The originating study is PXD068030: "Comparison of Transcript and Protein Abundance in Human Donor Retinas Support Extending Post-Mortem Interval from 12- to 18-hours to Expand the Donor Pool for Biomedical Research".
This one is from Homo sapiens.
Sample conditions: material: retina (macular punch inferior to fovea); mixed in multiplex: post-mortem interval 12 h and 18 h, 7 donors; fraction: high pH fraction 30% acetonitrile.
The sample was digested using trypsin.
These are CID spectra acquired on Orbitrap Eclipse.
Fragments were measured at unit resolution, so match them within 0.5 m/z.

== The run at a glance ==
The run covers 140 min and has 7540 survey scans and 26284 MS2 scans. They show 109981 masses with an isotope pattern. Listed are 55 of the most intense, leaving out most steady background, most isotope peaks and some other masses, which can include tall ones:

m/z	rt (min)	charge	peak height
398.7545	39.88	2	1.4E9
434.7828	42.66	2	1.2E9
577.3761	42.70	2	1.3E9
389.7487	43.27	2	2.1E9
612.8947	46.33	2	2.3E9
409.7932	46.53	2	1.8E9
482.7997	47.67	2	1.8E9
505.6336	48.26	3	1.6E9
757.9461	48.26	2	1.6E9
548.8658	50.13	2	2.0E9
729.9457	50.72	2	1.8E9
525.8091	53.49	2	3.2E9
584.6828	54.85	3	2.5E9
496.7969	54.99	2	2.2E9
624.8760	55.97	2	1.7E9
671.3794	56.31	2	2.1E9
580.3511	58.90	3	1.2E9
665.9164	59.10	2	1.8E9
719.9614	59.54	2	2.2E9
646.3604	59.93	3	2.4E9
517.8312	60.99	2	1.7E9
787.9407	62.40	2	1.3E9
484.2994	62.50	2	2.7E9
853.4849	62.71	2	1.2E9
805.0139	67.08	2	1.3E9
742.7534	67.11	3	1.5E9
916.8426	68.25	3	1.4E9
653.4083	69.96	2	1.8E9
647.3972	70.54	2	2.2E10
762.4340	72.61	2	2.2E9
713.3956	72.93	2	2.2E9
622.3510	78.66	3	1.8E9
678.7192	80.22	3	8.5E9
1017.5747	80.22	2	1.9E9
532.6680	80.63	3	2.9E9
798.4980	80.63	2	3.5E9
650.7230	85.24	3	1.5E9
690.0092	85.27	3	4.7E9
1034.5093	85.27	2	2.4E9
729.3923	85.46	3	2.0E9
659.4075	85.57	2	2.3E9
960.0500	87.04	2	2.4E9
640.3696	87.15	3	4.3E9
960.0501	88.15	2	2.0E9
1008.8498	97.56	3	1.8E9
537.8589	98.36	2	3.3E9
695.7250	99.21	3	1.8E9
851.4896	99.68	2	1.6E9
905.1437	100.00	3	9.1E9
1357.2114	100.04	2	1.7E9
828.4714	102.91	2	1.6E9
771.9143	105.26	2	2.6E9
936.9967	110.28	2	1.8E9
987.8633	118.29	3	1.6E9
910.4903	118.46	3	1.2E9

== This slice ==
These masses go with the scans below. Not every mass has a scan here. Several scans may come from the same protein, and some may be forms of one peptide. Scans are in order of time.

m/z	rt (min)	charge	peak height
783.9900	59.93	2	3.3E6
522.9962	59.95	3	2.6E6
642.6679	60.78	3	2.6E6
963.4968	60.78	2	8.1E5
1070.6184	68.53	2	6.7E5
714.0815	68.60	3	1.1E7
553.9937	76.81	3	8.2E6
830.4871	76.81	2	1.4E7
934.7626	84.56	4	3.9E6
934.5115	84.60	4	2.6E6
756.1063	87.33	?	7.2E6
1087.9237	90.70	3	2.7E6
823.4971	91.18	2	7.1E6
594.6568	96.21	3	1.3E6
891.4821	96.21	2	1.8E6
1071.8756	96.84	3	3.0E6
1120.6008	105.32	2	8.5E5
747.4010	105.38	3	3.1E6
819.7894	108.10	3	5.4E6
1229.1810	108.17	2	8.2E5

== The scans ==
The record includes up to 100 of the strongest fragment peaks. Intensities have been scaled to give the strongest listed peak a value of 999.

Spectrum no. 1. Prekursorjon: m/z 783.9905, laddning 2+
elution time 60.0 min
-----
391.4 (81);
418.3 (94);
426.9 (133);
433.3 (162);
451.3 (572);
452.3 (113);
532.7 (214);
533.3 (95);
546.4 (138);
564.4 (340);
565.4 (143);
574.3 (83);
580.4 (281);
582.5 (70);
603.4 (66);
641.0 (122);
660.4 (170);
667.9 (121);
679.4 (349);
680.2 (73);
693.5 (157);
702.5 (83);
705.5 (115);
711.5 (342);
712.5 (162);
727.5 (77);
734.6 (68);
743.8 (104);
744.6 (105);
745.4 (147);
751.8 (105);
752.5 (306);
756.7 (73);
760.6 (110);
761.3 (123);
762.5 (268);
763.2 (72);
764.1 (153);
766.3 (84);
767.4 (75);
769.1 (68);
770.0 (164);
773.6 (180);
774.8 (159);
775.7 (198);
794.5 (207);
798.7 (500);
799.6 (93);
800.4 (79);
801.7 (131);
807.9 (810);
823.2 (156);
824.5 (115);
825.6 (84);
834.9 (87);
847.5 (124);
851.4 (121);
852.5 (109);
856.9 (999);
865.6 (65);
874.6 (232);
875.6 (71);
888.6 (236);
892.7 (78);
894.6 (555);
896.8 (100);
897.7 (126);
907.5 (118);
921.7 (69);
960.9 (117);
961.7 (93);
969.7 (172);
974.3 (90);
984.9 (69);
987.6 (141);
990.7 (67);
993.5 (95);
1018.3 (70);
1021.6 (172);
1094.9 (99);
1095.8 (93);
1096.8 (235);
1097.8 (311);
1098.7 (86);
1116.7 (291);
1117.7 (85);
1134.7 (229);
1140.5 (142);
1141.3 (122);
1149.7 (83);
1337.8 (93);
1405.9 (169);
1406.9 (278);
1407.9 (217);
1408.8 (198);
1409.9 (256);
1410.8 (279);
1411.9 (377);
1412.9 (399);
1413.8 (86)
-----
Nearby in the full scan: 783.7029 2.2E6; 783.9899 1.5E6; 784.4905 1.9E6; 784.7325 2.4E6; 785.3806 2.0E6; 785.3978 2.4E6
Candidate peptides:
* (tmtpro)-QLNITIEK(tmtpro): 0.99
Source protein: Golgin subfamily A member 2 (GOLGA2, Q08379)
Annotation: 451.3 -> y1, 1116.7 -> b7, 580.4 -> y2, 874.6 -> b5, 1134.7 -> y7, 794.5 -> y4, 773.6 -> b4, 969.7 -> b6-H2O, 1021.6 -> y6, 660.4 -> b3, 433.3 -> b1, 693.5 -> y3, 987.6 -> b6, 546.4 -> b2, 907.5 -> y5, 452.3 -> y1 13C, 875.6 -> b5 13C

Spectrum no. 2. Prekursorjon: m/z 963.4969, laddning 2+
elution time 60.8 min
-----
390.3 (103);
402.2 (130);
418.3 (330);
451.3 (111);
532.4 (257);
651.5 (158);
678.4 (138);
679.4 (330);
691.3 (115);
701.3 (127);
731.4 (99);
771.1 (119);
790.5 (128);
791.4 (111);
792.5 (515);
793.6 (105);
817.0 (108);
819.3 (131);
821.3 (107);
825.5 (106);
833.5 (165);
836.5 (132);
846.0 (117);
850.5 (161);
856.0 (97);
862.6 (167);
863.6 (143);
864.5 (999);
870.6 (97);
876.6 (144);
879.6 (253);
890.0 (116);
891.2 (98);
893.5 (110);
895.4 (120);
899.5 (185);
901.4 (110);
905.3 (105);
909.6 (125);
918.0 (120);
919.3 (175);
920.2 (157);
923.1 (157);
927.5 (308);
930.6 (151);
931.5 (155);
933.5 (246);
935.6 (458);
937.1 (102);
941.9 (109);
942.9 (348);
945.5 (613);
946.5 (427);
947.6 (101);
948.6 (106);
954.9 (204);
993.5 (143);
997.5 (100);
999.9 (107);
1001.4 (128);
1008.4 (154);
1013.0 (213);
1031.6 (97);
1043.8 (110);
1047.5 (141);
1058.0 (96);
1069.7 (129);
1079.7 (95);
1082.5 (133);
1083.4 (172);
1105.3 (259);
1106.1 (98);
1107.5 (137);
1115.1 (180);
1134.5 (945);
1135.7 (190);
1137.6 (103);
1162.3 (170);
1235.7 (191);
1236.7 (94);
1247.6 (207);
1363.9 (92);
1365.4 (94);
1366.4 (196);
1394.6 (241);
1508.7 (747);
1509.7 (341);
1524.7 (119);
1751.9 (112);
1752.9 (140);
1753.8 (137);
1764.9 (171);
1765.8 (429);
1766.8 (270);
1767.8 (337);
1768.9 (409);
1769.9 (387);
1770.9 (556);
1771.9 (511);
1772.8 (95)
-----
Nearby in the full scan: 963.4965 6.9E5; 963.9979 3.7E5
Candidate peptides:
* (tmtpro)-INFLSNNQC(cam)ENIR: 0.99
Source protein: Origin recognition complex subunit 3 (ORC3, Q9UBD5)
Annotation: 1134.5 -> y9, 1508.7 -> y12, 792.5 -> b4, 1509.7 -> y12 13C, 418.3 -> b1, 679.4 -> b3, 532.4 -> b2, 879.6 -> b5, 933.5 -> y7, 1394.6 -> y11, 1247.6 -> y10, 1235.7 -> b8, 1135.7 -> y9 13C, 862.6 -> b5-NH3, 651.5 -> a3, 1047.5 -> y8, 1752.9 -> b12 13C, 819.3 -> y6, 402.2 -> y3, 1524.7 -> b10, 691.3 -> y5, 1751.9 -> b12, 793.6 -> b4 13C, 390.3 -> a1, 1079.7 -> a7, 1236.7 -> b8 13C

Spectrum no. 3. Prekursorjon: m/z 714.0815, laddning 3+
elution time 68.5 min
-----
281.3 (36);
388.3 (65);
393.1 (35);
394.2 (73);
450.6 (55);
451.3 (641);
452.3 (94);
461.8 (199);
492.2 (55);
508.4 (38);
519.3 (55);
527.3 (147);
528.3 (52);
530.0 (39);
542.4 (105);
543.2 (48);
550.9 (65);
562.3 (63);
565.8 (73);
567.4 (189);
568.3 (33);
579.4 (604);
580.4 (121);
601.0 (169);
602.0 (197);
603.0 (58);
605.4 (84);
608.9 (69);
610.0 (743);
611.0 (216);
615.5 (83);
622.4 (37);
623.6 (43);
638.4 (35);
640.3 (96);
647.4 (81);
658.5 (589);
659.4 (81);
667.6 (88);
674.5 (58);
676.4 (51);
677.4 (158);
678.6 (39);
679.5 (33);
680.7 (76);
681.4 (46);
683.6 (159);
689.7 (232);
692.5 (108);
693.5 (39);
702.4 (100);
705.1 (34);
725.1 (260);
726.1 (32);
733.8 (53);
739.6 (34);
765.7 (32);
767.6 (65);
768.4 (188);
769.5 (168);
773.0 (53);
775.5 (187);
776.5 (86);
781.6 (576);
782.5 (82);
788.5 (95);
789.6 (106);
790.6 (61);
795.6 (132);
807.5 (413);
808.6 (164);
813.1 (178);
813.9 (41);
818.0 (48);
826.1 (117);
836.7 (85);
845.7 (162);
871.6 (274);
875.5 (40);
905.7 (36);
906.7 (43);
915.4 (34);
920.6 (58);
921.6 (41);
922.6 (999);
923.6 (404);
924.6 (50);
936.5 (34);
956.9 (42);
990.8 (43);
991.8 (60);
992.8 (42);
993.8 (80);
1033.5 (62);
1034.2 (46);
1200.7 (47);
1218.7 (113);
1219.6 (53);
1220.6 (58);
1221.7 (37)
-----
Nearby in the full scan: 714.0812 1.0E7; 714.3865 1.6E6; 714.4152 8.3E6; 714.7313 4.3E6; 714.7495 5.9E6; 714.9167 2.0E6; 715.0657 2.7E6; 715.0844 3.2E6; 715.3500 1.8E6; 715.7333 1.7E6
Candidate peptides:
* (tmtpro)-TLQQFPGGSIDLQK(tmtpro): 0.99
Source protein: Ethylmalonyl-CoA decarboxylase (ECHDC1, Q9NTX5)
Annotation: 922.6 -> b5, 610.0 -> y9^2, 451.3 -> y1, 579.4 -> y2, 658.5 -> b10-H2O^2, 781.6 -> b12^2, 807.5 -> y4, 923.6 -> b5 13C, 725.1 -> b11^2, 461.8 -> b5^2, 602.0 -> b9-H2O^2, 567.4 -> b8^2, 775.5 -> b4, 601.0 -> y9-H2O^2, 808.6 -> y4 13C, 845.7 -> b13^2, 683.6 -> y10^2, 580.4 -> y2 13C, 1218.7 -> y9, 692.5 -> y3, 789.6 -> y4-H2O, 452.3 -> y1 13C, 667.6 -> b10^2, 776.5 -> b4 13C, 836.7 -> b13-H2O^2, 647.4 -> b3, 920.6 -> y5, 1220.6 -> b9, 519.3 -> b2, 1219.6 -> y9 13C, 921.6 -> y5 13C, 693.5 -> y3 13C, 1221.7 -> b9 13C

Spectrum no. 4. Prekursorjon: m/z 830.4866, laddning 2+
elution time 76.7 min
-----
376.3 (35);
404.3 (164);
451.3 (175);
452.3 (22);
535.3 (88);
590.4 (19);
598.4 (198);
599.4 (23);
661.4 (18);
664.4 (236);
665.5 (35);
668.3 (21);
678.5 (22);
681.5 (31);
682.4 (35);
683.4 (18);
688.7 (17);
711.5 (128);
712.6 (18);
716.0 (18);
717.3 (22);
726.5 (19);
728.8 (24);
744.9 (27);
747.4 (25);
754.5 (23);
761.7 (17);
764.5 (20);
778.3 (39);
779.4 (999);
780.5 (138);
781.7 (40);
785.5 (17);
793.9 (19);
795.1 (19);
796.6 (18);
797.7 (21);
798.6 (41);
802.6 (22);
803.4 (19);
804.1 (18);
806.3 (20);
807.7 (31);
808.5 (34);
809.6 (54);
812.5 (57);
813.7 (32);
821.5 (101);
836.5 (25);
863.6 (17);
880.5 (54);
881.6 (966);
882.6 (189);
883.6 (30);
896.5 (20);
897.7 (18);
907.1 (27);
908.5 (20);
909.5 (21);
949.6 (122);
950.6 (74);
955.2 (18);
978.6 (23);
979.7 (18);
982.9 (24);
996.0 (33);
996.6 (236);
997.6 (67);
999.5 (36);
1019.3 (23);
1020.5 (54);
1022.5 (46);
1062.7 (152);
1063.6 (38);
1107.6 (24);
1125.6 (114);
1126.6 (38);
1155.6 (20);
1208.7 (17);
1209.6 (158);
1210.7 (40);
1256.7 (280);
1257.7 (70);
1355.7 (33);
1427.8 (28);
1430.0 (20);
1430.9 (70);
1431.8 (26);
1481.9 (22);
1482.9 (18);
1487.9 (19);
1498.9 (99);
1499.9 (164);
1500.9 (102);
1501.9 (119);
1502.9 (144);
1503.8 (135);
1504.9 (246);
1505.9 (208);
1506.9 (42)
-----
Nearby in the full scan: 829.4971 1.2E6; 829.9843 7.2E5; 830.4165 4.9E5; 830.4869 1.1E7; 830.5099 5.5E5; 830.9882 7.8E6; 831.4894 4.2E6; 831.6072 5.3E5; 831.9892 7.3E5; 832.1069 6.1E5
Candidate peptides:
* (tmtpro)-VMEN(deam)GLLFK(tmtpro): 0.99
Source protein: Glycerol-3-phosphate dehydrogenase 1-like protein (GPD1L, Q8N335)
Annotation: 779.4 -> b4, 881.6 -> y5, 1256.7 -> y8, 996.6 -> y6, 664.4 -> b3, 598.4 -> y2, 882.6 -> y5 13C, 451.3 -> y1, 404.3 -> b1, 1209.6 -> b8, 1062.7 -> b7, 780.5 -> b4 13C, 711.5 -> y3, 949.6 -> b6, 1125.6 -> y7, 821.5 -> precursor-H2O^2, 535.3 -> b2, 950.6 -> b6 13C, 1257.7 -> y8 13C, 997.6 -> y6 13C, 1210.7 -> b8 13C, 1063.6 -> b7 13C, 1126.6 -> y7 13C, 665.5 -> b3 13C, 376.3 -> a1, 836.5 -> b5, 1107.6 -> y7-H2O, 599.4 -> y2 13C, 978.6 -> y6-H2O, 452.3 -> y1 13C, 979.7 -> y6-H2O 13C, 712.6 -> y3 13C

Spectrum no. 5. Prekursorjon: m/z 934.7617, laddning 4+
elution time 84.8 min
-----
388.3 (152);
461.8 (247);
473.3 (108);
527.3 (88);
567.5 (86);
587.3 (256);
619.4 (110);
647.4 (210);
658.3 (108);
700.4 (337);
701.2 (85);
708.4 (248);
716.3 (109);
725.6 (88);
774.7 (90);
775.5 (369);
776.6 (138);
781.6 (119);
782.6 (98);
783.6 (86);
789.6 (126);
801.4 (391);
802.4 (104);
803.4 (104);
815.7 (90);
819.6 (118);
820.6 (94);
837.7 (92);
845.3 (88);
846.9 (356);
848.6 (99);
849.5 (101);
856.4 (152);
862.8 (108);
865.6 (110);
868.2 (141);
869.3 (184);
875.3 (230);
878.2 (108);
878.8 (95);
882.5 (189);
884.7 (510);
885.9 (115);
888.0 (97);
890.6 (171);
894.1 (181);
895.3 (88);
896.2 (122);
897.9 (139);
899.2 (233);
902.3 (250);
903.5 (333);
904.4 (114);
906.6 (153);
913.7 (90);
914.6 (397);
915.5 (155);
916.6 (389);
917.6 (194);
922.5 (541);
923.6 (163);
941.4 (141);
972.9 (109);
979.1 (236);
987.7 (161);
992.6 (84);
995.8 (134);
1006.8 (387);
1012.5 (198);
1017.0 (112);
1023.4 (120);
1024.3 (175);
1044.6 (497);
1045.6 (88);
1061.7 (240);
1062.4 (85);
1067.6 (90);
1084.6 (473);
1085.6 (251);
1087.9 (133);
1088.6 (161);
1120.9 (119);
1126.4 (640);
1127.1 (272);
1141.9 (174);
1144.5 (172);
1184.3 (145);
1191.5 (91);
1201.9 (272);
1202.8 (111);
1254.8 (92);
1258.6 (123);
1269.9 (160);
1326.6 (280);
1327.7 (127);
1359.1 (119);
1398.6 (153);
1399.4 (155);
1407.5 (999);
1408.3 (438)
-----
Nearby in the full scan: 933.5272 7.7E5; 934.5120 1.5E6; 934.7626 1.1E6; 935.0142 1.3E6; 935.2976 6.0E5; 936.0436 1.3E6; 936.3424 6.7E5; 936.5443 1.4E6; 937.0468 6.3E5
Candidate peptides:
* (tmtpro)-TLQQFPGGSIDLQK(tmtpro)EDN(deam)GIGILTLNNPSR at M+1: 0.90
Source protein: Ethylmalonyl-CoA decarboxylase (ECHDC1, Q9NTX5)
Annotation: 1407.5 -> y24^2, 1126.4 -> b15^2, 922.5 -> b5, 1084.6 -> y10, 914.6 -> y8, 801.4 -> y7, 775.5 -> b4, 700.4 -> y6, 1201.9 -> y19^2, 587.3 -> y5, 1085.6 -> y10 13C, 1061.7 -> b14^2, 647.4 -> b3, 923.6 -> b5 13C, 1269.9 -> b18^2, 915.5 -> y8 13C, 776.6 -> b4 13C, 619.4 -> a3, 473.3 -> y4, 802.4 -> y7 13C, 1254.8 -> y12, 701.2 -> y6 13C

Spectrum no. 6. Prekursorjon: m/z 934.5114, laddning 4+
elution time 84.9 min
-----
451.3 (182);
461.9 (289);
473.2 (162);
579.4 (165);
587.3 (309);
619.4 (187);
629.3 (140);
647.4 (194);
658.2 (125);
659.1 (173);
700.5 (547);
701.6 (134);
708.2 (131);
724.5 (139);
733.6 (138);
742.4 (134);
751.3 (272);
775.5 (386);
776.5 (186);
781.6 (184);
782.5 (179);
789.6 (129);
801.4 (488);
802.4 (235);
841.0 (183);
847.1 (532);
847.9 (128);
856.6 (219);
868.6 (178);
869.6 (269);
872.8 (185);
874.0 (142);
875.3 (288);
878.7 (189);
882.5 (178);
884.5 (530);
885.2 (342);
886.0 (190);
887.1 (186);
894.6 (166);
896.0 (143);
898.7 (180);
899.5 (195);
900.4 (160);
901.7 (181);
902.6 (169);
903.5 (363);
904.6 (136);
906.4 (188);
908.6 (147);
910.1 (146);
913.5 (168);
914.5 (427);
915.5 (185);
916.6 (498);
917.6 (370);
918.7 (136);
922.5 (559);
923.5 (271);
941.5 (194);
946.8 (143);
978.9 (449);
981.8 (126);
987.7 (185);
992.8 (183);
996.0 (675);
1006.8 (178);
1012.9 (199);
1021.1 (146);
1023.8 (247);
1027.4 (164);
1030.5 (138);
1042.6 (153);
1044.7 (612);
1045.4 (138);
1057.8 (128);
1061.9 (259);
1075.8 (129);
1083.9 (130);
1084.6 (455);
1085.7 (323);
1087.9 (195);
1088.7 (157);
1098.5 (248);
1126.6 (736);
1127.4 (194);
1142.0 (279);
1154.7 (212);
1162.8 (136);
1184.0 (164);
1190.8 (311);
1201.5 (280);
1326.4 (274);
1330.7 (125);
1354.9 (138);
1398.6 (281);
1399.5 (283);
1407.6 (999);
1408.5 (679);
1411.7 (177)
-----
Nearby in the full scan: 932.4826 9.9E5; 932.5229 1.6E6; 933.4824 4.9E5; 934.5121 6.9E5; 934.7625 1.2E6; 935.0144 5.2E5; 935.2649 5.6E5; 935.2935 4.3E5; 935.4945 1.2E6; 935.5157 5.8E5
Against scan 3, the neutral mass is about 1594.79 Da heavier. The peaks in common include that scan's b3, b4 and b5. Moved by the same mass, divided by the ion's charge: that scan's y9^2 to 1407.6 (y24^2 here).
Candidate peptides:
* (tmtpro)-TLQQFPGGSIDLQK(tmtpro)EDN(deam)GIGILTLNNPSR: 0.60
* (tmtpro)-TLQQFPGGSIDLQ(deam)K(tmtpro)EDNGIGILTLNNPSR: 0.15
Too few site-determining ions to place the modification firmly.
Source protein: Ethylmalonyl-CoA decarboxylase (ECHDC1, Q9NTX5), if the peptide is right
Annotation, assuming the first: 1407.6 -> y24^2, 1126.6 -> b15^2, 922.5 -> b5, 700.5 -> y6, 801.4 -> y7, 1084.6 -> y10, 914.5 -> y8, 775.5 -> b4, 1085.7 -> y10 13C, 587.3 -> y5, 1326.4 -> b19^2, 923.5 -> b5 13C, 1061.9 -> b14^2, 1023.8 -> y16^2, 802.4 -> y7 13C, 1087.9 -> y17^2, 647.4 -> b3, 619.4 -> a3, 776.5 -> b4 13C, 915.5 -> y8 13C, 473.2 -> y4, 1354.9 -> b20^2, 701.6 -> y6 13C

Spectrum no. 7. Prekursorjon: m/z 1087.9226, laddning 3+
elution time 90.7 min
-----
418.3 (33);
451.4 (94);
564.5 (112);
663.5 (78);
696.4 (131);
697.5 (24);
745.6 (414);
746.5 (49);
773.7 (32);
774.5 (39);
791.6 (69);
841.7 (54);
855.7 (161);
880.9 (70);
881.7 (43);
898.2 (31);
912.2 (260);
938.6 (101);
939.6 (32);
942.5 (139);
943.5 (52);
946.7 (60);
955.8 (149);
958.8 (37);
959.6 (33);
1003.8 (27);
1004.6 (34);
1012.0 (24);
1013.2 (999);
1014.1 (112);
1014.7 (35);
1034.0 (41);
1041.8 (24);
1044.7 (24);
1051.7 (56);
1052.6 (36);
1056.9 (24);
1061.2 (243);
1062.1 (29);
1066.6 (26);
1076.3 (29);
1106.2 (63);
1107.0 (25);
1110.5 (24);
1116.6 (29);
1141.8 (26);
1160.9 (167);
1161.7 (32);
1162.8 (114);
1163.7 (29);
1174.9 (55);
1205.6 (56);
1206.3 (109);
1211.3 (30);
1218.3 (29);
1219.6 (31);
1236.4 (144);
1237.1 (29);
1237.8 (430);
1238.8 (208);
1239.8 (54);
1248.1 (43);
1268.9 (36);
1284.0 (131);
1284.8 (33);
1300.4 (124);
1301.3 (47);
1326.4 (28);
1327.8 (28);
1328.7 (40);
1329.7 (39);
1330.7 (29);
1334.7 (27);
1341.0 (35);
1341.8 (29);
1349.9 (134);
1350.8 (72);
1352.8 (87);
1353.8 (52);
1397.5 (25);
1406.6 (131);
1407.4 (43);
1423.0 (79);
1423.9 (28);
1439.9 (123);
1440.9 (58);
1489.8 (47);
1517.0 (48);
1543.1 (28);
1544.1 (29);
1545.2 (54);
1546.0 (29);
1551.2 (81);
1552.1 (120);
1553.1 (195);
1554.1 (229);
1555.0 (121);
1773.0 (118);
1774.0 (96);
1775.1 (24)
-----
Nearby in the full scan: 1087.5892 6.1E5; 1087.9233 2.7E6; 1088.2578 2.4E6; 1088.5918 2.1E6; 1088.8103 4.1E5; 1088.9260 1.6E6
Candidate peptides:
* (tmtpro)-IYDMDK(tmtpro)DGYISN(deam)GELFQVLK(tmtpro): 0.98
Source protein: Calcineurin subunit B type 1 (PPP3R1, P63098) (or a close relative)
Annotation: 1013.2 -> b12^2, 1237.8 -> y8, 745.6 -> b7^2, 912.2 -> b10^2, 1238.8 -> y8 13C, 1160.9 -> y15^2, 855.7 -> b9^2, 955.8 -> b11^2, 1236.4 -> b16^2, 942.5 -> b5, 1349.9 -> b18^2, 1284.0 -> y17^2, 696.4 -> b3, 1406.6 -> b19^2, 1300.4 -> b17^2, 1439.9 -> y10, 1773.0 -> y13, 1162.8 -> b15^2 or y7-H2O, 564.5 -> y2, 938.6 -> y5, 1774.0 -> y13 13C, 451.4 -> y1, 1352.8 -> y9, 663.5 -> y3, 791.6 -> y4, 1106.2 -> b14^2, 1440.9 -> y10 13C, 1051.7 -> y6, 1353.8 -> y9 13C, 943.5 -> b5 13C, 1489.8 -> b7, 1052.6 -> y6 13C, 418.3 -> b1, 939.6 -> y5 13C, 1218.3 -> y16^2, 1041.8 -> b13^2, 697.5 -> b3 13C

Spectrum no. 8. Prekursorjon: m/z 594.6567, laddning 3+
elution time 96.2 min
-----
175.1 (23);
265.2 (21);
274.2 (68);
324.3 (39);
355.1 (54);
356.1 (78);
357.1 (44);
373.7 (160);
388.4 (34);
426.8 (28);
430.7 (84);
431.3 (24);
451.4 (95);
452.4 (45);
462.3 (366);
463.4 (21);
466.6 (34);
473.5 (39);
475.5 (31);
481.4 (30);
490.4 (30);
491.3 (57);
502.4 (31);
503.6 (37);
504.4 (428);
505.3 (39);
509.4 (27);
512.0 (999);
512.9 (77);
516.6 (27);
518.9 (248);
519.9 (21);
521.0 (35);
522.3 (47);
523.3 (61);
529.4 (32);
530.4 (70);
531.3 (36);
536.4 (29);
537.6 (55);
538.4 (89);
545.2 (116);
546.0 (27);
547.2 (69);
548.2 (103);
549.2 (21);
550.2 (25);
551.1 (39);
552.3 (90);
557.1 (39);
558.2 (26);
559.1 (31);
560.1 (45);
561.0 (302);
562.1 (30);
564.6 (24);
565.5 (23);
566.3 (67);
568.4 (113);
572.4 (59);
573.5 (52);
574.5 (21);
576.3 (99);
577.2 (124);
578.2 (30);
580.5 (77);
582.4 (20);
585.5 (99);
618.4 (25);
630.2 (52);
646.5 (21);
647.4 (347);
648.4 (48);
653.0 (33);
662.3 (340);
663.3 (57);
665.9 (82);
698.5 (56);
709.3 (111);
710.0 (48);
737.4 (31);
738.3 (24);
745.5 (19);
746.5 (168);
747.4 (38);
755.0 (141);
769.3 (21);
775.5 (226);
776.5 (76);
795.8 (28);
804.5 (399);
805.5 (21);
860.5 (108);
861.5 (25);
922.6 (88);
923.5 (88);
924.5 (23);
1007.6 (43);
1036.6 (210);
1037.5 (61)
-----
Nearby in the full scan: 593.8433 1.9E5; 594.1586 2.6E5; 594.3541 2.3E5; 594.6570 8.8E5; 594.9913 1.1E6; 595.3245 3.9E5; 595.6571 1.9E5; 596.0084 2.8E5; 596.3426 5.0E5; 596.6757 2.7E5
Candidate peptides:
* (tmtpro)-ENVVNFIDC(cam)LVR: 0.99
Source protein: Origin recognition complex subunit 3 (ORC3, Q9UBD5)
Annotation: 504.4 -> b6^2, 804.5 -> b11^2, 647.4 -> b3, 662.3 -> y5, 561.0 -> b7^2, 518.9 -> y8^2, 775.5 -> y6, 1036.6 -> y8, 746.5 -> b4, 755.0 -> b10^2, 568.4 -> y9^2, 860.5 -> b5, 548.2 -> b2, 922.6 -> y7, 665.9 -> y11-H2O^2, 776.5 -> y6 13C, 1037.5 -> y8 13C, 663.3 -> y5 13C, 648.4 -> b3 13C, 1007.6 -> b6, 747.4 -> b4 13C, 861.5 -> b5 13C, 175.1 -> y1, 549.2 -> b2 13C

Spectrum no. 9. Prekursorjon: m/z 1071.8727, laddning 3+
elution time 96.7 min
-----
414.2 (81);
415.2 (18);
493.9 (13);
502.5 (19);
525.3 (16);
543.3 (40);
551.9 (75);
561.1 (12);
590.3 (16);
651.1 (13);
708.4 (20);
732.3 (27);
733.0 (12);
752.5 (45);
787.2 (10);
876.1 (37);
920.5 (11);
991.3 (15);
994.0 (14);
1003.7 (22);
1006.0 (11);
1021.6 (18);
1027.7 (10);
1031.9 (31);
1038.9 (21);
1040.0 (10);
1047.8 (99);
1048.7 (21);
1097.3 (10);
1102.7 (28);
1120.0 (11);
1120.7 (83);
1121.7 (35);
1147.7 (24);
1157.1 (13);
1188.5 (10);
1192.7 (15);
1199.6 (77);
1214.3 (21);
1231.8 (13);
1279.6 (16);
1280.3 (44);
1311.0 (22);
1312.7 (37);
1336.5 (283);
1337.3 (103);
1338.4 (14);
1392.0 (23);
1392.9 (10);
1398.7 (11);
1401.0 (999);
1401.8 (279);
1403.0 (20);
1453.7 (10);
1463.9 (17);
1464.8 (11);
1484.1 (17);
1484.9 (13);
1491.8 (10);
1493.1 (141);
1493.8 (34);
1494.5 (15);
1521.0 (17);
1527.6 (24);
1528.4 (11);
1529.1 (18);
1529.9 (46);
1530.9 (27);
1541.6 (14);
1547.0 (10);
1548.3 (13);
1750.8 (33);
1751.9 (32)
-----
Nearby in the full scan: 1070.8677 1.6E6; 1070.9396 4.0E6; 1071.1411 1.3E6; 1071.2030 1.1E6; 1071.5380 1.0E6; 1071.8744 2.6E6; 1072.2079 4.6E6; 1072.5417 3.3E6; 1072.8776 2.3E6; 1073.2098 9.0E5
Candidate peptides:
* (tmtpro)-IGYNPATVPFVPISGWHGDNMLEPSPN: 0.99
Source protein: Elongation factor 1-alpha 2 (EEF1A2, Q05639)
Annotation: 1401.0 -> b23^2, 1336.5 -> b22^2, 1493.1 -> b25^2, 1047.8 -> y19^2, 1120.7 -> b8, 414.2 -> y4, 1199.6 -> b9-H2O, 752.5 -> b4, 543.3 -> y5, 876.1 -> y16^2, 1121.7 -> b8 13C, 1750.8 -> y16, 1751.9 -> y16 13C, 1102.7 -> b8-H2O, 1147.7 -> y21^2, 1214.3 -> b20^2, 415.2 -> y4 13C, 1453.7 -> y13

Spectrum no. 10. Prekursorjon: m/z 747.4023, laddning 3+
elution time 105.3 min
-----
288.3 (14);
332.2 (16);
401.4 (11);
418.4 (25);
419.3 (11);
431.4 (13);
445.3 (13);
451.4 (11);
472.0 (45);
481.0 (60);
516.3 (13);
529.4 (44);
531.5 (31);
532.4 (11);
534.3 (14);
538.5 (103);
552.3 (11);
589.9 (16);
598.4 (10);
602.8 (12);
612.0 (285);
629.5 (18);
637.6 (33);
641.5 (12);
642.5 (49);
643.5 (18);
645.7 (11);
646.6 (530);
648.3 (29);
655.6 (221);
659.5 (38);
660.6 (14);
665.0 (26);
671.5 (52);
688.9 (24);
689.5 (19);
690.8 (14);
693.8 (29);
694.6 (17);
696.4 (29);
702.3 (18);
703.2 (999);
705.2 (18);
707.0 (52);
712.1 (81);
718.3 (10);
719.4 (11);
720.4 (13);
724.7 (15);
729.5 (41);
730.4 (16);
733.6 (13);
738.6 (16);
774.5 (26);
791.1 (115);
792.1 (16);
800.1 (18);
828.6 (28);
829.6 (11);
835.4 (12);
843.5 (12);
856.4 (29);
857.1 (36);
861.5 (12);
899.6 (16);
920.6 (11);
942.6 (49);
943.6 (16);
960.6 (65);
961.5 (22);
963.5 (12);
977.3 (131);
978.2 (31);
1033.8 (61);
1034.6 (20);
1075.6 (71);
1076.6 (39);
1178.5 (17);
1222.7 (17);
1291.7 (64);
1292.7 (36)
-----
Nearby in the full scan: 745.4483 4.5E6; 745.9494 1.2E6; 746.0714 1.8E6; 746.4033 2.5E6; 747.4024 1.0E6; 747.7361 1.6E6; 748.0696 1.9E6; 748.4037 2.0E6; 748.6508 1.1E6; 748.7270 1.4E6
Candidate peptides:
* (tmtpro)-NIWDSEEYASVLQLLR: 0.90
Source protein: Origin recognition complex subunit 3 (ORC3, Q9UBD5)
Annotation: 977.3 -> b14^2, 791.1 -> b11-H2O^2, 1033.8 -> b15^2, 671.5 -> b8^2, 707.0 -> b9^2, 642.5 -> y5, 529.4 -> y4, 856.4 -> b12^2, 828.6 -> y7, 643.5 -> y5 13C, 829.6 -> y7 13C

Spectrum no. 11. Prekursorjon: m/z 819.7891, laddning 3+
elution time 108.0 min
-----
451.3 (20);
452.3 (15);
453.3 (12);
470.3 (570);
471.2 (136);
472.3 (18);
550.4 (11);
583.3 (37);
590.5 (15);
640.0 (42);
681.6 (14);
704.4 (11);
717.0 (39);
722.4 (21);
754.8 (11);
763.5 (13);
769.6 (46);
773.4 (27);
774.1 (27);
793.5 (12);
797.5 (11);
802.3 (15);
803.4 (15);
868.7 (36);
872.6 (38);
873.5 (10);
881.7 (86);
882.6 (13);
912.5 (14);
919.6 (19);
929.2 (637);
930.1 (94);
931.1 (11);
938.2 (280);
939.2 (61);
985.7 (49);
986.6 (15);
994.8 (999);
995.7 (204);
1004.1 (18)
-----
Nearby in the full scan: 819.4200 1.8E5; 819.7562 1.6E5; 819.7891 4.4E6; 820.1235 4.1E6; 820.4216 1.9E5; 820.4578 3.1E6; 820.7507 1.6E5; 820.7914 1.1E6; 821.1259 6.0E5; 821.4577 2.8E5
Candidate peptides:
* (tmtpro)-EGNASGVSLLEALDTILPPTR: 0.90
Source protein: Elongation factor 1-alpha 2 (EEF1A2, Q05639)
Annotation: 994.8 -> b17^2, 929.2 -> b16-H2O^2, 470.3 -> y4, 938.2 -> b16^2, 471.2 -> y4 13C, 881.7 -> b15^2, 985.7 -> b17-H2O^2, 717.0 -> b12^2, 872.6 -> b15-H2O^2, 583.3 -> y5, 773.4 -> b13^2

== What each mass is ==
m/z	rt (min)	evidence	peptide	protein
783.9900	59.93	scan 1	(tmtpro)-QLNITIEK(tmtpro)	GOLGA2
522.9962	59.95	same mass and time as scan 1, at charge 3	(tmtpro)-QLNITIEK(tmtpro)	GOLGA2
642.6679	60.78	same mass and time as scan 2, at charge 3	(tmtpro)-INFLSNNQC(cam)ENIR	ORC3
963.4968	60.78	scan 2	(tmtpro)-INFLSNNQC(cam)ENIR	ORC3
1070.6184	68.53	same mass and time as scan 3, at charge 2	(tmtpro)-TLQQFPGGSIDLQK(tmtpro)	ECHDC1
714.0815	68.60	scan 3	(tmtpro)-TLQQFPGGSIDLQK(tmtpro)	ECHDC1
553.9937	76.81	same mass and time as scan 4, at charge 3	(tmtpro)-VMEN(deam)GLLFK(tmtpro)	GPD1L
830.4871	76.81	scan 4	(tmtpro)-VMEN(deam)GLLFK(tmtpro)	GPD1L
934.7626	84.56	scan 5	(tmtpro)-TLQQFPGGSIDLQK(tmtpro)EDN(deam)GIGILTLNNPSR at M+1	ECHDC1
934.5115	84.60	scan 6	(tmtpro)-TLQQFPGGSIDLQK(tmtpro)EDN(deam)GIGILTLNNPSR (uncertain)	ECHDC1, if the peptide is right
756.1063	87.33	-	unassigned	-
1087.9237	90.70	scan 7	(tmtpro)-IYDMDK(tmtpro)DGYISN(deam)GELFQVLK(tmtpro)	PPP3R1 (or a close relative)
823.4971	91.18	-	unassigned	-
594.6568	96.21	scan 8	(tmtpro)-ENVVNFIDC(cam)LVR	ORC3
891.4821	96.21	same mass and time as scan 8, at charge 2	(tmtpro)-ENVVNFIDC(cam)LVR	ORC3
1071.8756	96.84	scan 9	(tmtpro)-IGYNPATVPFVPISGWHGDNMLEPSPN	EEF1A2
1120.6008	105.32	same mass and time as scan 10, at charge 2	(tmtpro)-NIWDSEEYASVLQLLR	ORC3
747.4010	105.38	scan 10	(tmtpro)-NIWDSEEYASVLQLLR	ORC3
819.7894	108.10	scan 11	(tmtpro)-EGNASGVSLLEALDTILPPTR	EEF1A2
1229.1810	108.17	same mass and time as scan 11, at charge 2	(tmtpro)-EGNASGVSLLEALDTILPPTR	EEF1A2

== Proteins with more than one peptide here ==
- Scans 2, 8 and 10: 3 peptides of Origin recognition complex subunit 3 (ORC3, Q9UBD5). These scans cover residues 355-367, 446-461 and 553-564 of its 711 residues.
- Scans 3 and 5: 2 peptides of Ethylmalonyl-CoA decarboxylase (ECHDC1, Q9NTX5). These scans cover residues 46-74 of its 307 residues. Scan 6 may belong here too.
- Scans 9 and 11: 2 peptides of Elongation factor 1-alpha 2 (EEF1A2, Q05639). These scans cover residues 181-207 and 220-240 of its 463 residues.